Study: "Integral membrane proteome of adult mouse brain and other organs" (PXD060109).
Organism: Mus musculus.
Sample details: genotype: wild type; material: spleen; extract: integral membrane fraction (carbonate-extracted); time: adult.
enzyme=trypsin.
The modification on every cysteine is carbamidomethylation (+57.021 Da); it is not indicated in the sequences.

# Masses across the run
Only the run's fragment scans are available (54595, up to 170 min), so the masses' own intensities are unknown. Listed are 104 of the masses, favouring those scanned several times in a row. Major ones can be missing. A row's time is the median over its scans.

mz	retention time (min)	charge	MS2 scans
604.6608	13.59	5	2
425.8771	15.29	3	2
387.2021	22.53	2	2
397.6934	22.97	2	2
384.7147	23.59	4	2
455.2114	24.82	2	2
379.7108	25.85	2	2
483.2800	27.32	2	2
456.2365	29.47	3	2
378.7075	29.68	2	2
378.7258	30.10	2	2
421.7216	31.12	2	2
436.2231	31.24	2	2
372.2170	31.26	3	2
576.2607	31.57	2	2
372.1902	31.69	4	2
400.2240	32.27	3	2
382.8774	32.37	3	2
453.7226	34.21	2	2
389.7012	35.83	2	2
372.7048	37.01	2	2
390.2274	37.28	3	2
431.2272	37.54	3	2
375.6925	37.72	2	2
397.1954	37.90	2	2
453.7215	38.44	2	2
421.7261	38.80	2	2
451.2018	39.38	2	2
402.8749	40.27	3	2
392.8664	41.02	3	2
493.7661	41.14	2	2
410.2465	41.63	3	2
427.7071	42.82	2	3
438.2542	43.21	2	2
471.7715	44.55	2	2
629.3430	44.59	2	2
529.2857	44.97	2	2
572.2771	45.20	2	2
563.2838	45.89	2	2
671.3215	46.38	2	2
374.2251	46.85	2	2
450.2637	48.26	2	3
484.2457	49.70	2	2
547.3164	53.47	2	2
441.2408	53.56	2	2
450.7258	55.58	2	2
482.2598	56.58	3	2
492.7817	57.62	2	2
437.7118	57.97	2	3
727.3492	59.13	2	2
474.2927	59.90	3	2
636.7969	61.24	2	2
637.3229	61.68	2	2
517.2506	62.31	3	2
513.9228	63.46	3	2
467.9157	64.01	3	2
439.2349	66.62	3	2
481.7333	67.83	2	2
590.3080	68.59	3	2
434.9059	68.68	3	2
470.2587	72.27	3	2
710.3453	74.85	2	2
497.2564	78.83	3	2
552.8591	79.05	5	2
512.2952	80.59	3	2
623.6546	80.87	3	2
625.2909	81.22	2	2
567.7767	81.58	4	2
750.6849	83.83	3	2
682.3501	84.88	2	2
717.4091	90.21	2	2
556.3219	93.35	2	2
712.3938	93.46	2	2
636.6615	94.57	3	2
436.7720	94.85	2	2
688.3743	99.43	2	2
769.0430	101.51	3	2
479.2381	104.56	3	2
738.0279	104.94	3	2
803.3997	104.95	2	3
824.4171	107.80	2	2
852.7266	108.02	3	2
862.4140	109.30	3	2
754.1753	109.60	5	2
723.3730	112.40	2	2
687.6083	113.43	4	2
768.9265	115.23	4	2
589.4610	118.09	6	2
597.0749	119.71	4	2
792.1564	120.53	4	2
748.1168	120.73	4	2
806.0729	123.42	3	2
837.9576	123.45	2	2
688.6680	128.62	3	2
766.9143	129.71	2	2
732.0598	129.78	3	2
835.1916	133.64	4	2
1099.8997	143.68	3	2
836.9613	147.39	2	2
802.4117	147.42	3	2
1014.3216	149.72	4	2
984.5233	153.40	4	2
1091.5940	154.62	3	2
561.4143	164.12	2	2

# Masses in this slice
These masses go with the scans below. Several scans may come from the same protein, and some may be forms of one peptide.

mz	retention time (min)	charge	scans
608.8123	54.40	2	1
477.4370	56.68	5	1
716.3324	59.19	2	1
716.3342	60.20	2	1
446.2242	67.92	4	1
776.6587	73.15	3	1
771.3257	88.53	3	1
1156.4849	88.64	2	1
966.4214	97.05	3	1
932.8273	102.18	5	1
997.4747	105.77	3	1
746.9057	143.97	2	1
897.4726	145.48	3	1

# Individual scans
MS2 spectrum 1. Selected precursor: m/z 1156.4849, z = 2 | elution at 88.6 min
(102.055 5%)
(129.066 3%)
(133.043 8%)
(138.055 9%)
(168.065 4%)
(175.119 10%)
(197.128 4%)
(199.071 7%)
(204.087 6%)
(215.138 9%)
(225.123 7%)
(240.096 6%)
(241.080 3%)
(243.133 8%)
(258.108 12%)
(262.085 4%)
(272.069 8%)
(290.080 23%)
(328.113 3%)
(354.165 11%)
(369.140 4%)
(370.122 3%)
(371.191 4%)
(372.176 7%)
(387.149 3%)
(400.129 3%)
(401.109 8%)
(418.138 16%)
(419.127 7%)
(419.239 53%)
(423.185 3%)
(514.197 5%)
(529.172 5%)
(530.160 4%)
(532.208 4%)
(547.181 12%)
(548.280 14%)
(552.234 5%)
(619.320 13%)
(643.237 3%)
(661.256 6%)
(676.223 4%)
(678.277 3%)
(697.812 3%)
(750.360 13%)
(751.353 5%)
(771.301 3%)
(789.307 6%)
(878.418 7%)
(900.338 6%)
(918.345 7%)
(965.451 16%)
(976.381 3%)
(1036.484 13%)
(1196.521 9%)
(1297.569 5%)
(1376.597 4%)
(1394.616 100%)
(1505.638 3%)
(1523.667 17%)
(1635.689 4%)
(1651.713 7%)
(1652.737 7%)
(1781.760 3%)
Fragment matches: 102.055 a1 | 133.043 imm. C(cam) | 175.119 y1 | 215.138 a2 | 225.123 b2-H2O | 240.096 EQ-H2O internal | 243.133 b2 | 258.108 EQ internal | 262.085 TC internal | 272.069 EC-H2O internal | 290.080 EC internal | 354.165 b3-H2O | 369.140 EQE-H2O internal | 372.176 b3 | 387.149 EQE internal | 400.129 CEQ-H2O internal | 418.138 CEQ internal | 419.239 y3 | 514.197 b4-H2O | 532.208 b4 | 547.181 ECEQ internal | 548.280 y4 | 619.320 y5 | 643.237 b5-H2O | 661.256 b5 | 697.812 y12++ | 750.360 y6 | 771.301 b6-H2O | 789.307 b6 | 878.418 y7 | 900.338 b7-H2O | 918.345 b7 | 965.451 y8 | 1036.484 y9 | 1196.521 y10 | 1297.569 y11 | 1376.597 y12-H2O | 1394.616 y12 | 1505.638 y13-H2O | 1523.667 y13 | 1651.713 y14
Best hit: ELECEQEPTCASQMAEPFR (99%)

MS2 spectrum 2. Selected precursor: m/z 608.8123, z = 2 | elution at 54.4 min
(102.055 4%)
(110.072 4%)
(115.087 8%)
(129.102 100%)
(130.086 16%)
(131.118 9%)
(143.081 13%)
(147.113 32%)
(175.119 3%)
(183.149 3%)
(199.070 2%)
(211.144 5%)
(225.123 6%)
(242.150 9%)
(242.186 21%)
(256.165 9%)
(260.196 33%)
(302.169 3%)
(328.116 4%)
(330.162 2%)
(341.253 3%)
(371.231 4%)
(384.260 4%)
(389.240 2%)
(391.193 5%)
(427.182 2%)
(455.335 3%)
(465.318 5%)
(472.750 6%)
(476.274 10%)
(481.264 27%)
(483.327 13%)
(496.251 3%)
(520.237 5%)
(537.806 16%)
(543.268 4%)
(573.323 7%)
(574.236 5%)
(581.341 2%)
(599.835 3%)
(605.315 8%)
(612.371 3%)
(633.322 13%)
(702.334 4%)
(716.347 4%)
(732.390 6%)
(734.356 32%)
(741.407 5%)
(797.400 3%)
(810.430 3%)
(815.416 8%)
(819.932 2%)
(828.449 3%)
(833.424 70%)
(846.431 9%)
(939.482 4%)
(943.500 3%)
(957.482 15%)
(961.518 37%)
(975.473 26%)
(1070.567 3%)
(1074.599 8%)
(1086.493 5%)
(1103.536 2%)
Fragment matches: 102.055 imm. E | 175.119 y1 | 225.123 b2-NH3 | 242.150 b2 | 391.193 y3 | 520.237 y4 | 543.268 y9-H2O++ | 633.322 y5 | 732.390 y6 | 846.431 y7 | 975.473 y8 | 1103.536 y9
Best hit: LQENVIESER (99%)

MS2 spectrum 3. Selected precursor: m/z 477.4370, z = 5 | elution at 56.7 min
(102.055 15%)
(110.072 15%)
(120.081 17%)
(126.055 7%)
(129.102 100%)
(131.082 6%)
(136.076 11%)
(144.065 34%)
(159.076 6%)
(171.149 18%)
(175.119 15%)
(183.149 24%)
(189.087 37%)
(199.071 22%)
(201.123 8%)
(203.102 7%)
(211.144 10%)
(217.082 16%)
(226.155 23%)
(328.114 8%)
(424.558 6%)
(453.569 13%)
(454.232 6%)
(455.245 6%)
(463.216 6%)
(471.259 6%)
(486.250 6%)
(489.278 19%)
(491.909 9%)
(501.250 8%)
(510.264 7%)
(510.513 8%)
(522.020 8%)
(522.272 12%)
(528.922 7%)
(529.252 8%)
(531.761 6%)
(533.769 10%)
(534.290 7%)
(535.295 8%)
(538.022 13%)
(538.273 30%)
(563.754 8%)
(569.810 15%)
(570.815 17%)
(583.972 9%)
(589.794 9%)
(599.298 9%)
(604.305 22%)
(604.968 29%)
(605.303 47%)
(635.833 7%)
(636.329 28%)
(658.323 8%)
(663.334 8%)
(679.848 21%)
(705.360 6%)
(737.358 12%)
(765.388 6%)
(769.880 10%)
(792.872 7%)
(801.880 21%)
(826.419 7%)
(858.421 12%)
Fragment matches: 102.055 imm. E | 110.072 imm. H | 175.119 y1 | 189.087 a2 | 199.071 b2-H2O | 217.082 b2 | 328.114 b3-H2O | 489.278 y4 | 491.909 y13+++ | 589.794 y10++ | 604.305 y5 | 604.968 y16+++ | 605.303 y16+++ 13C | 658.323 y11++ | 705.360 y13-CH4SO++ | 737.358 y13++ | 769.880 y14-CH4SO++ | 792.872 y14-H2O++ | 801.880 y14++ | 826.419 y15-CH4SO++ | 858.421 y15++
Best hit: DTEPKPLEGTHLM[Oxidation]GEKDSNIR (99%)

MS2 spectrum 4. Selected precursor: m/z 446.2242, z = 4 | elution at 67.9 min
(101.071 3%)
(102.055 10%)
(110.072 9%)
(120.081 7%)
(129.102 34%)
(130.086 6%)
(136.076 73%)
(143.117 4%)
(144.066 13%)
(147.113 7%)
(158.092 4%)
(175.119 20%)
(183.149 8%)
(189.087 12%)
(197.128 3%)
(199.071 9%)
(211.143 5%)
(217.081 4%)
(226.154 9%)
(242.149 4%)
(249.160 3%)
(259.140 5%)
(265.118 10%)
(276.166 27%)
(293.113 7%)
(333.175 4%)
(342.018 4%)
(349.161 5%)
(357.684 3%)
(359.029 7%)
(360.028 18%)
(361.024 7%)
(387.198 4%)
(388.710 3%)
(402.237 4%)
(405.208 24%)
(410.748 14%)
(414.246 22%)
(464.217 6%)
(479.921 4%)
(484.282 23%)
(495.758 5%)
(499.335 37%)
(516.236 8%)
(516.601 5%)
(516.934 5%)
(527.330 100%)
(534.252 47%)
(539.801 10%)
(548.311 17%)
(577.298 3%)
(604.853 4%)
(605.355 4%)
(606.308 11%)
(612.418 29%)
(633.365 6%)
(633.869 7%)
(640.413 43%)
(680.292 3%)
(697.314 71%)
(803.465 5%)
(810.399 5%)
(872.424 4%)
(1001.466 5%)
Fragment matches: 102.055 imm. E | 110.072 imm. H | 129.102 y1-H2O | 130.086 y1-NH3 | 147.113 y1 | 189.087 a2 | 199.071 b2-H2O | 217.081 b2 | 333.175 y3 | 357.684 y6++ | 464.217 y4 | 577.298 y5 | 606.308 y11++ | 872.424 y8 | 1001.466 y9
Best hit: DTEPKPLEGTHLMGEK (90%)
Looks chimeric with: RISGLIYEETR, 3+, precursor 446.25. Ions: 175.119 y1 | 276.166 y2 | 405.208 y3 | 414.246 b4 | 527.330 b5 | 534.252 y4 | 640.413 b6 | 697.314 y5 | 810.399 y6

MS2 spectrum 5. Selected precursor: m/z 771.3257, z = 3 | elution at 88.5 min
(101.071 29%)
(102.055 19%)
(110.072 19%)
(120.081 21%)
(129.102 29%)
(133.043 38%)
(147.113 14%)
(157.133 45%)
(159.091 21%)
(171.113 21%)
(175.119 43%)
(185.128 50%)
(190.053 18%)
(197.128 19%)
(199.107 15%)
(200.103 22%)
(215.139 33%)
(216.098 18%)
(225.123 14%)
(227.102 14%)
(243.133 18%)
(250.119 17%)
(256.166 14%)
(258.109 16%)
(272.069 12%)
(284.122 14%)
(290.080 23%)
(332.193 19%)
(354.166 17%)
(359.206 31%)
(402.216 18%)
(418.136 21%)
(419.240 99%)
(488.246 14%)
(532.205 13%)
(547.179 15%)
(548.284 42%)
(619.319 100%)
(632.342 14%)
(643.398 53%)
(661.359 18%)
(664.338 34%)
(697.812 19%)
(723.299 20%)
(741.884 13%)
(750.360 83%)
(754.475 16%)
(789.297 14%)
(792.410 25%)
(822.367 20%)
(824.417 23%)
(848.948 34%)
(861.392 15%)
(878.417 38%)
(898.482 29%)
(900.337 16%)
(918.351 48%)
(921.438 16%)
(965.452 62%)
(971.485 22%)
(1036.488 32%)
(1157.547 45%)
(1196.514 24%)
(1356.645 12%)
Same neutral mass as scan 1, at another charge and at about the same time. Shared peaks include scan 1's y4, y5, y6, y7, y8, y9, y10 and y12++.
Fragment matches: 101.071 imm. Q | 102.055 a1 | 120.081 imm. F | 133.043 imm. C(cam) | 171.113 PT-CO internal | 175.119 y1 | 199.107 PT internal | 215.139 a2 | 216.098 SQ internal | 225.123 b2-H2O | 227.102 EP internal | 243.133 b2 | 258.109 EQ internal | 272.069 EC-H2O internal | 290.080 EC internal | 354.166 b3-H2O | 402.216 y3-NH3 | 418.136 CEQ internal | 419.240 y3 | 532.205 b4 | 547.179 ECEQ internal | 548.284 y4 | 619.319 y5 | 697.812 y12++ | 750.360 y6 | 861.392 y7-NH3 | 878.417 y7 | 900.337 b7-H2O | 918.351 b7 | 965.452 y8 | 1036.488 y9 | 1196.514 y10
Best hit: ELECEQEPTCASQMAEPFR (99%)

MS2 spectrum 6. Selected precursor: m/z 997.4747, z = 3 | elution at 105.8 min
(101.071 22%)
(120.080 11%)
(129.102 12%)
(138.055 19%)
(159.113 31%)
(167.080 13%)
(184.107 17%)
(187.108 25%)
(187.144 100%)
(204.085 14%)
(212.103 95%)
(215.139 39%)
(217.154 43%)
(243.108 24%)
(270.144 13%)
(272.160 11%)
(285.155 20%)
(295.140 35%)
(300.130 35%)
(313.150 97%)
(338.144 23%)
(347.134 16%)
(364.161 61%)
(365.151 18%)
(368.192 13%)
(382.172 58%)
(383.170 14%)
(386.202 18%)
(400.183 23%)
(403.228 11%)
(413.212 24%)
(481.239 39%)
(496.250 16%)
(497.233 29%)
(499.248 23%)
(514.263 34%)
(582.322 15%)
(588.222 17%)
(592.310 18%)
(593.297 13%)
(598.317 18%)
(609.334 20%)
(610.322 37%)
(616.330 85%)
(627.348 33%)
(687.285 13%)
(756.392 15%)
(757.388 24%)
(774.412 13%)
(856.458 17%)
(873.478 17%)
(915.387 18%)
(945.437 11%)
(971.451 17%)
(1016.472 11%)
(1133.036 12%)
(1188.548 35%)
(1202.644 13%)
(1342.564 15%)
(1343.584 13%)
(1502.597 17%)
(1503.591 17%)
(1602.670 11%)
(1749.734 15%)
Fragment matches: 101.071 imm. Q | 120.080 imm. F | 187.144 a2 | 215.139 b2 | 217.154 y2 | 272.160 b3 | 285.155 LGN internal | 295.140 PNT-H2O internal | 300.130 GNQ internal | 313.150 PNT internal | 368.192 b4-H2O | 386.202 b4 | 400.183 PNTS internal | 413.212 LGNQ internal | 496.250 b5-H2O | 497.233 b5-NH3 | 499.248 PNTSV internal | 514.263 b5 | 598.317 y6-H2O | 609.334 b6-H2O | 610.322 b6-NH3 | 616.330 y6 | 627.348 b6 | 756.392 b7-H2O | 757.388 b7-NH3 | 774.412 b7 | 856.458 b8-NH3 | 873.478 b8 | 1016.472 b9-NH3
Best hit: TLGNQIFVCGPDEKEVTDENQPNTSVV (90%)

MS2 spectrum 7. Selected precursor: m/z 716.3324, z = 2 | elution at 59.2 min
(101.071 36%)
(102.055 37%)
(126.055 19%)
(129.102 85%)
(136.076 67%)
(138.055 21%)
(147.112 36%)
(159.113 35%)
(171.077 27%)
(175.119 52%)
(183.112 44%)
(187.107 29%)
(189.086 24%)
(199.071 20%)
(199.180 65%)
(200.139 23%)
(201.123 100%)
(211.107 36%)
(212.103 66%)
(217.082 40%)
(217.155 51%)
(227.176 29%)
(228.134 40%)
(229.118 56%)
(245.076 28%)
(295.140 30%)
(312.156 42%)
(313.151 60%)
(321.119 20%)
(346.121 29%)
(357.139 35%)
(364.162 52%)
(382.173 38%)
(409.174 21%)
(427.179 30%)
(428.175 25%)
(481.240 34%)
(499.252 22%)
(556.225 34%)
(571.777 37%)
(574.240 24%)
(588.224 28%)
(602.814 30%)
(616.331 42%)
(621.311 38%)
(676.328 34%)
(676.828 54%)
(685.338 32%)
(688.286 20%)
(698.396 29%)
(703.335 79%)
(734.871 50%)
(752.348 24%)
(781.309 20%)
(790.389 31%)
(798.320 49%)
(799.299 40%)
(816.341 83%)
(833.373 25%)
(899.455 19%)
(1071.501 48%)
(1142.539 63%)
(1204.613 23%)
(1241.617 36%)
Fragment matches: 101.071 imm. Q | 102.055 a1 | 201.123 a2 | 211.107 b2-H2O | 217.155 y2 | 229.118 b2 | 295.140 PNT-H2O internal | 312.156 b3-H2O | 313.151 PNT internal | 427.179 b4-H2O | 499.252 PNTSV internal | 556.225 b5-H2O | 574.240 b5 | 616.331 y6 | 688.286 b6 | 798.320 b7-H2O | 799.299 b7-NH3 | 816.341 b7
Best hit: EVTDENQPNTSVV (90%)

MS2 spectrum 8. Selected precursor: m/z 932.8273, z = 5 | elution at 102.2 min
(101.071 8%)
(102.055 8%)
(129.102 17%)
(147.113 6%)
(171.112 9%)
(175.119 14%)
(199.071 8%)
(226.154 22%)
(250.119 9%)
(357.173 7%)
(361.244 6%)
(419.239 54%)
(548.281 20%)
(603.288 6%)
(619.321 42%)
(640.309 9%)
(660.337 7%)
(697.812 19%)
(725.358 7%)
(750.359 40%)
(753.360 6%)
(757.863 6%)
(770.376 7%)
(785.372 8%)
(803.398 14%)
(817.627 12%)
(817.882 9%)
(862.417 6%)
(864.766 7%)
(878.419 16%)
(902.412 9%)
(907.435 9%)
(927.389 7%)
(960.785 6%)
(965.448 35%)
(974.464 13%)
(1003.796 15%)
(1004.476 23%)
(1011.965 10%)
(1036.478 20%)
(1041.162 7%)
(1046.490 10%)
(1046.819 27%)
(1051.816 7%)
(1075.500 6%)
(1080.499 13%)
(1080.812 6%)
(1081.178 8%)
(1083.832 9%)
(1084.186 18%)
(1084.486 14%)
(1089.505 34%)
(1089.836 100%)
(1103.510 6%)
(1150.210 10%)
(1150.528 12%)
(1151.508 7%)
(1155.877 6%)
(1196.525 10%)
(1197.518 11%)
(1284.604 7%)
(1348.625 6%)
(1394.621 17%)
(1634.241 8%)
Compared with scan 5, this peptide measures about 2348.14 Da heavier. Recurring here: scan 5's y4, y5, y6, y7, y8, y9, y10 and y12++.
Fragment matches: 101.071 imm. Q | 102.055 imm. E | 175.119 y1 | 199.071 b2-H2O | 226.154 PK internal | 419.239 y3 | 548.281 y4 | 603.288 b11++ | 619.321 y5 | 697.812 y12++ | 725.358 b13++ | 750.359 y6 | 878.419 y7 | 907.435 b24+++ | 960.785 b25+++ | 965.448 y8 | 974.464 b18-H2O++ | 1003.796 b26+++ | 1036.478 y9 | 1046.490 b27+++ | 1046.819 b27+++ 13C | 1089.505 b28+++ | 1089.836 b28+++ 13C | 1196.525 y10 | 1197.518 y10 13C | 1394.621 y12
Best hit: DTEPKPLEGTHLMGEKDSNIRELECEQEPTCASQMAEPFR (90%)

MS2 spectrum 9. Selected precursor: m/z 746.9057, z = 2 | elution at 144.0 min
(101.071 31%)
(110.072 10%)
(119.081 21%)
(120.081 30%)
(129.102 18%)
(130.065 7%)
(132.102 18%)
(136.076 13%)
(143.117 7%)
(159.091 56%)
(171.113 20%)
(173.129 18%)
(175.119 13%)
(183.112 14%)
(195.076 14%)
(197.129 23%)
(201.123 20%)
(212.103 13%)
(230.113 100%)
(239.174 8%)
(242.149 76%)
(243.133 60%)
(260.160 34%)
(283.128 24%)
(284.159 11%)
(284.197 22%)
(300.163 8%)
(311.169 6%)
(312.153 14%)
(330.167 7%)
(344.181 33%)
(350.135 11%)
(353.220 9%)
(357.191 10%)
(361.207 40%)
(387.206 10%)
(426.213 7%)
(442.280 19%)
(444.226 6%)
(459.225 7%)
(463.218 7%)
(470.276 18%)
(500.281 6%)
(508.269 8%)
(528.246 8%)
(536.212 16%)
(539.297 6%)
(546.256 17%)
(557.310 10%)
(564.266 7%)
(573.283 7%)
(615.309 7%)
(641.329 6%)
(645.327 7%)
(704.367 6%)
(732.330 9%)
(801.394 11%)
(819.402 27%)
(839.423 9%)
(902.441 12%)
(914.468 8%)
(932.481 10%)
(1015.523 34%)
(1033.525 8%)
Fragment matches: 101.071 imm. Q | 120.081 imm. F | 132.102 y1 | 143.117 a2 | 159.091 imm. W | 171.113 b2 | 173.129 TV-CO internal | 183.112 TV-H2O internal | 201.123 TV internal | 212.103 TQ-H2O internal | 230.113 TQ internal | 242.149 y2-H2O | 243.133 y2-NH3 | 260.160 y2 | 284.197 b3 | 312.153 DLT-H2O internal | 330.167 DLT internal | 344.181 y3-NH3 | 350.135 SFD internal | 357.191 GLW internal | 361.207 y3 | 442.280 a4 | 444.226 GLWS internal | 463.218 SFDL internal | 470.276 b4 | 536.212 WSFD internal | 539.297 b5-H2O | 557.310 b5 | 801.394 b7-H2O | 819.402 b7 | 914.468 b8-H2O | 932.481 b8 | 1015.523 b9-H2O | 1033.525 b9
Best hit: IGLWSFDLTVTQL (99%)

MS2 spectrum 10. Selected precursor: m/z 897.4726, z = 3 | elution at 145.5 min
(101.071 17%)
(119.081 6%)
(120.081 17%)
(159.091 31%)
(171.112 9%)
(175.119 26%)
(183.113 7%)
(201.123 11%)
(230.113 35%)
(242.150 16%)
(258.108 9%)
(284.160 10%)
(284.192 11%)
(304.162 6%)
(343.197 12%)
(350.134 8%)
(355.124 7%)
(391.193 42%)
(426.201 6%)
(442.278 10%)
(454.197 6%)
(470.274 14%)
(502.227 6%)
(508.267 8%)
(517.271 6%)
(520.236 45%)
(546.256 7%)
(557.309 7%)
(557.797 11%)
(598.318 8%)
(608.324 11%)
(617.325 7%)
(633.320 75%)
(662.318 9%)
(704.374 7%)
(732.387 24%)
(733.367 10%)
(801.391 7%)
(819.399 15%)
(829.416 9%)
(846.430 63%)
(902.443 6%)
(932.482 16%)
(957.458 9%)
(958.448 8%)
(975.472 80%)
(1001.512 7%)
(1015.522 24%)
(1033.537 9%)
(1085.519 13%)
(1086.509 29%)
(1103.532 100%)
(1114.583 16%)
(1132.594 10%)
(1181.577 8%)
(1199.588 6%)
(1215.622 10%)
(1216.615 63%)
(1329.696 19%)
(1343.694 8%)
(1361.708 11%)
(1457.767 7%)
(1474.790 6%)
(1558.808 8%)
Compared with scan 9, this peptide measures about 1197.60 Da heavier. The peaks in common include scan 9's b2, b3, b4, b5, b7, b8 and b9. Moved by the same mass: scan 9's y1 to 1329.696 (y11 here), y2 to 1457.767 (y12 here), y3 to 1558.808 (y13 here).
Fragment matches: 101.071 imm. Q | 120.081 imm. F | 159.091 imm. W | 171.112 b2 | 175.119 y1 | 183.113 TV-H2O internal | 201.123 TV internal | 230.113 TQ internal | 242.150 QL internal | 258.108 QE internal | 284.192 b3 | 304.162 y2 | 343.197 TQL internal | 350.134 SFD internal | 391.193 y3 | 442.278 a4 | 470.274 b4 | 502.227 y4-H2O | 520.236 y4 | 557.309 b5 | 633.320 y5 | 704.374 b6 | 732.387 y6 | 801.391 b7-H2O | 819.399 b7 | 846.430 y7 | 932.482 b8 | 957.458 y8-H2O | 958.448 y8-NH3 | 975.472 y8 | 1015.522 b9-H2O | 1033.537 b9 | 1085.519 y9-H2O | 1086.509 y9-NH3 | 1103.532 y9 | 1114.583 b10-H2O | 1132.594 b10 | 1199.588 y10-NH3 | 1216.615 y10 | 1329.696 y11 | 1343.694 b12-H2O | 1361.708 b12 | 1457.767 y12 | 1474.790 b13 | 1558.808 y13
Best hit: IGLWSFDLTVTQLLQENVIESER (99%)

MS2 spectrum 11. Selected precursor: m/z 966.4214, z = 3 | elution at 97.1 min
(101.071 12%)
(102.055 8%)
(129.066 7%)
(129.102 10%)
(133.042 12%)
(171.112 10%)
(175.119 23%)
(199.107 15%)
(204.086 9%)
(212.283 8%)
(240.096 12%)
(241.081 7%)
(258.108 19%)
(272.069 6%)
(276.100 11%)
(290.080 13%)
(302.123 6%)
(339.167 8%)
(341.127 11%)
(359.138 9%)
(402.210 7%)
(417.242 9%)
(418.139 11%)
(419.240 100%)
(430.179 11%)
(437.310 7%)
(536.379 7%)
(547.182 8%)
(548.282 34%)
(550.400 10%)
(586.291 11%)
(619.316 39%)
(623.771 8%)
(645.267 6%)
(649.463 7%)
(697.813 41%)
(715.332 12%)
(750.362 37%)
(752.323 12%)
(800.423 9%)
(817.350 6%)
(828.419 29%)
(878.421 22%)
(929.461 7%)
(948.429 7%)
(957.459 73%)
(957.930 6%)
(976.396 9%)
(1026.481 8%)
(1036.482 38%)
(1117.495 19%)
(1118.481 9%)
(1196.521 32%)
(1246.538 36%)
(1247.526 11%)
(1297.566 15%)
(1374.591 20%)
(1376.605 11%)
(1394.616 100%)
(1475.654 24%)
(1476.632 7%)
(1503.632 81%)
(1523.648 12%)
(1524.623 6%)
Against scan 5, this peptide measures about 585.29 Da heavier. Shared peaks include that scan's y3, y4, y5, y6, y7, y9, y10 and y12++. Moved by the same mass: scan 5's b2 to 828.419 (b7 here), b4 to 1117.495 (b9 here), b7 to 1503.632 (b12 here).
Fragment matches: 101.071 imm. Q | 102.055 imm. E | 133.042 imm. C(cam) | 171.112 PT-CO internal | 175.119 y1 | 199.107 PT internal | 240.096 EQ-H2O internal | 258.108 EQ internal | 272.069 EC-H2O internal | 290.080 EC internal | 341.127 PTC-H2O internal | 359.138 PTC internal | 402.210 y3-NH3 | 418.139 CEQ internal | 419.240 y3 | 547.182 ECEQ internal | 548.282 y4 | 586.291 b5 | 619.316 y5 | 623.771 b10++ | 645.267 PTCASQ internal | 697.813 y12++ | 715.332 b6 | 750.362 y6 | 752.323 b12++ | 800.423 a7 | 817.350 y14-H2O++ | 828.419 b7 | 878.421 y7 | 948.429 y8-NH3 | 957.459 b8 | 1036.482 y9 | 1117.495 b9 | 1196.521 y10 | 1246.538 b10 | 1297.566 y11 | 1374.591 b11 | 1376.605 y12-H2O | 1394.616 y12 | 1503.632 b12 | 1523.648 y13
Best hit: DSNIRELECEQEPTCASQMAEPFR (99%)

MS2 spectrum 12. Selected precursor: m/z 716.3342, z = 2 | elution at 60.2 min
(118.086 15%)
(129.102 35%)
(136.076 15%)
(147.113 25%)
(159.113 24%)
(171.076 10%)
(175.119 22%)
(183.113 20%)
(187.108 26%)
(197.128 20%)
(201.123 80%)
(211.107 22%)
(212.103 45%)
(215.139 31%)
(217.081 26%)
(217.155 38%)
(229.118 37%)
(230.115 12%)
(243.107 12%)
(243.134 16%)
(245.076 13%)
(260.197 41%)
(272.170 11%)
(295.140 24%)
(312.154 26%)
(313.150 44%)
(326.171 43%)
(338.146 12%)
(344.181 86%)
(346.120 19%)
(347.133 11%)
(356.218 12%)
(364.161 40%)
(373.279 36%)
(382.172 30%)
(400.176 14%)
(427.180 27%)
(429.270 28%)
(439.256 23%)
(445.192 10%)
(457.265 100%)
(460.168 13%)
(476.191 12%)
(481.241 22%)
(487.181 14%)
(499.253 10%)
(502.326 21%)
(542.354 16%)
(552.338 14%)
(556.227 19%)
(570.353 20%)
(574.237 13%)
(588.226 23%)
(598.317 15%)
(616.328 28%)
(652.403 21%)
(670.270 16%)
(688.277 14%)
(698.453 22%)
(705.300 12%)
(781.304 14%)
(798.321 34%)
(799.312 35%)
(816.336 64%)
Same precursor as scan 7. Shared peaks include scan 7's b2, b5, b6, b7, y2 and y6.
Fragment matches: 118.086 y1 | 201.123 a2 | 211.107 b2-H2O | 217.155 y2 | 229.118 b2 | 295.140 PNT-H2O internal | 312.154 b3-H2O | 313.150 PNT internal | 427.180 b4-H2O | 445.192 b4 | 460.168 TDEN internal | 487.181 DENQ internal | 499.253 PNTSV internal | 556.227 b5-H2O | 574.237 b5 | 598.317 y6-H2O | 616.328 y6 | 670.270 b6-H2O | 688.277 b6 | 798.321 b7-H2O | 799.312 b7-NH3 | 816.336 b7
Best hit: EVTDENQPNTSVV (99%)

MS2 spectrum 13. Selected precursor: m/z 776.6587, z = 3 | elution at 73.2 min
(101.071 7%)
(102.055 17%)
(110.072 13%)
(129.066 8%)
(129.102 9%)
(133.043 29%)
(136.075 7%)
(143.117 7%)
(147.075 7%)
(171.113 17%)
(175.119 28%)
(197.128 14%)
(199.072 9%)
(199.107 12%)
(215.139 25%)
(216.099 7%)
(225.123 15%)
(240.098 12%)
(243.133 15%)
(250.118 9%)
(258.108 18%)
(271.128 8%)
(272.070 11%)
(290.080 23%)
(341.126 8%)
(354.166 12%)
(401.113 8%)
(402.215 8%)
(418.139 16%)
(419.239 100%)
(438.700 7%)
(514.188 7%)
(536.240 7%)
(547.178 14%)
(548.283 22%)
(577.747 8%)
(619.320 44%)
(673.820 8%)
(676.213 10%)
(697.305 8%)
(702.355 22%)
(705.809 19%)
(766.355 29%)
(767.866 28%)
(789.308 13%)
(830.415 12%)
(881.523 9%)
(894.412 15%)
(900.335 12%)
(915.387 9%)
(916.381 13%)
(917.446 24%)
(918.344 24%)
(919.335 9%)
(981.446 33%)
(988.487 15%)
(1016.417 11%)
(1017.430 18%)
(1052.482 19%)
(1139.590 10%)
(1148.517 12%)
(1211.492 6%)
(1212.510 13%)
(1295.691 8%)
Compared with scan 5, this peptide measures about 16.00 Da heavier. Recurring here: that scan's b2, b7, y1, y3, y4 and y5. Moved by the same mass: scan 5's y6 to 766.355, y7 to 894.412, y8 to 981.446, y9 to 1052.482, y10 to 1212.510.
Fragment matches: 101.071 imm. Q | 102.055 a1 | 133.043 imm. C(cam) | 171.113 PT-CO internal | 175.119 y1 | 199.107 PT internal | 215.139 a2 | 216.099 SQ internal | 225.123 b2-H2O | 240.098 EQ-H2O internal | 243.133 b2 | 258.108 EQ internal | 272.070 EC-H2O internal | 290.080 EC internal | 354.166 b3-H2O | 402.215 y3-NH3 | 418.139 CEQ internal | 419.239 y3 | 547.178 ECEQ internal | 548.283 y4 | 619.320 y5 | 702.355 y6-CH4SO | 705.809 y12++ | 766.355 y6 | 789.308 b6 | 830.415 y7-CH4SO | 894.412 y7 | 900.335 b7-H2O | 917.446 y8-CH4SO | 918.344 b7 | 981.446 y8 | 988.487 y9-CH4SO | 1052.482 y9 | 1148.517 y10-CH4SO | 1212.510 y10
Best hit: ELECEQEPTCASQM[Oxidation]AEPFR (99%)

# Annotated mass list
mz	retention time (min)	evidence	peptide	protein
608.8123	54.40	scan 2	LQENVIESER	Slc40a1
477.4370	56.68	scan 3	DTEPKPLEGTHLM[Oxidation]GEKDSNIR	Slc40a1
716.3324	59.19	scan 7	EVTDENQPNTSVV	Slc40a1
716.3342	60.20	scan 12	EVTDENQPNTSVV	Slc40a1
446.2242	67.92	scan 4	DTEPKPLEGTHLMGEK	Slc40a1
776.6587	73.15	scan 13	ELECEQEPTCASQM[Oxidation]AEPFR	Slc40a1
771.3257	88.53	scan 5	ELECEQEPTCASQMAEPFR	Slc40a1
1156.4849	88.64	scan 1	ELECEQEPTCASQMAEPFR	Slc40a1
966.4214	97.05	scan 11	DSNIRELECEQEPTCASQMAEPFR	Slc40a1
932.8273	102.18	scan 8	DTEPKPLEGTHLMGEKDSNIRELECEQEPTCASQMAEPFR	Slc40a1
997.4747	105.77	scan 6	TLGNQIFVCGPDEKEVTDENQPNTSVV	Slc40a1
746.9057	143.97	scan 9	IGLWSFDLTVTQL	Slc40a1
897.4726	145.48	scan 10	IGLWSFDLTVTQLLQENVIESER	Slc40a1

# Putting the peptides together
- Scans 1, 2, 3, 4, 5, 6, 7, 8, 9, 10, 11, 12 and 13: 10 peptides of Ferroportin (Slc40a1, Q9JHI9). These scans cover residues 254-293, 466-488 and 544-570 of its 570 residues.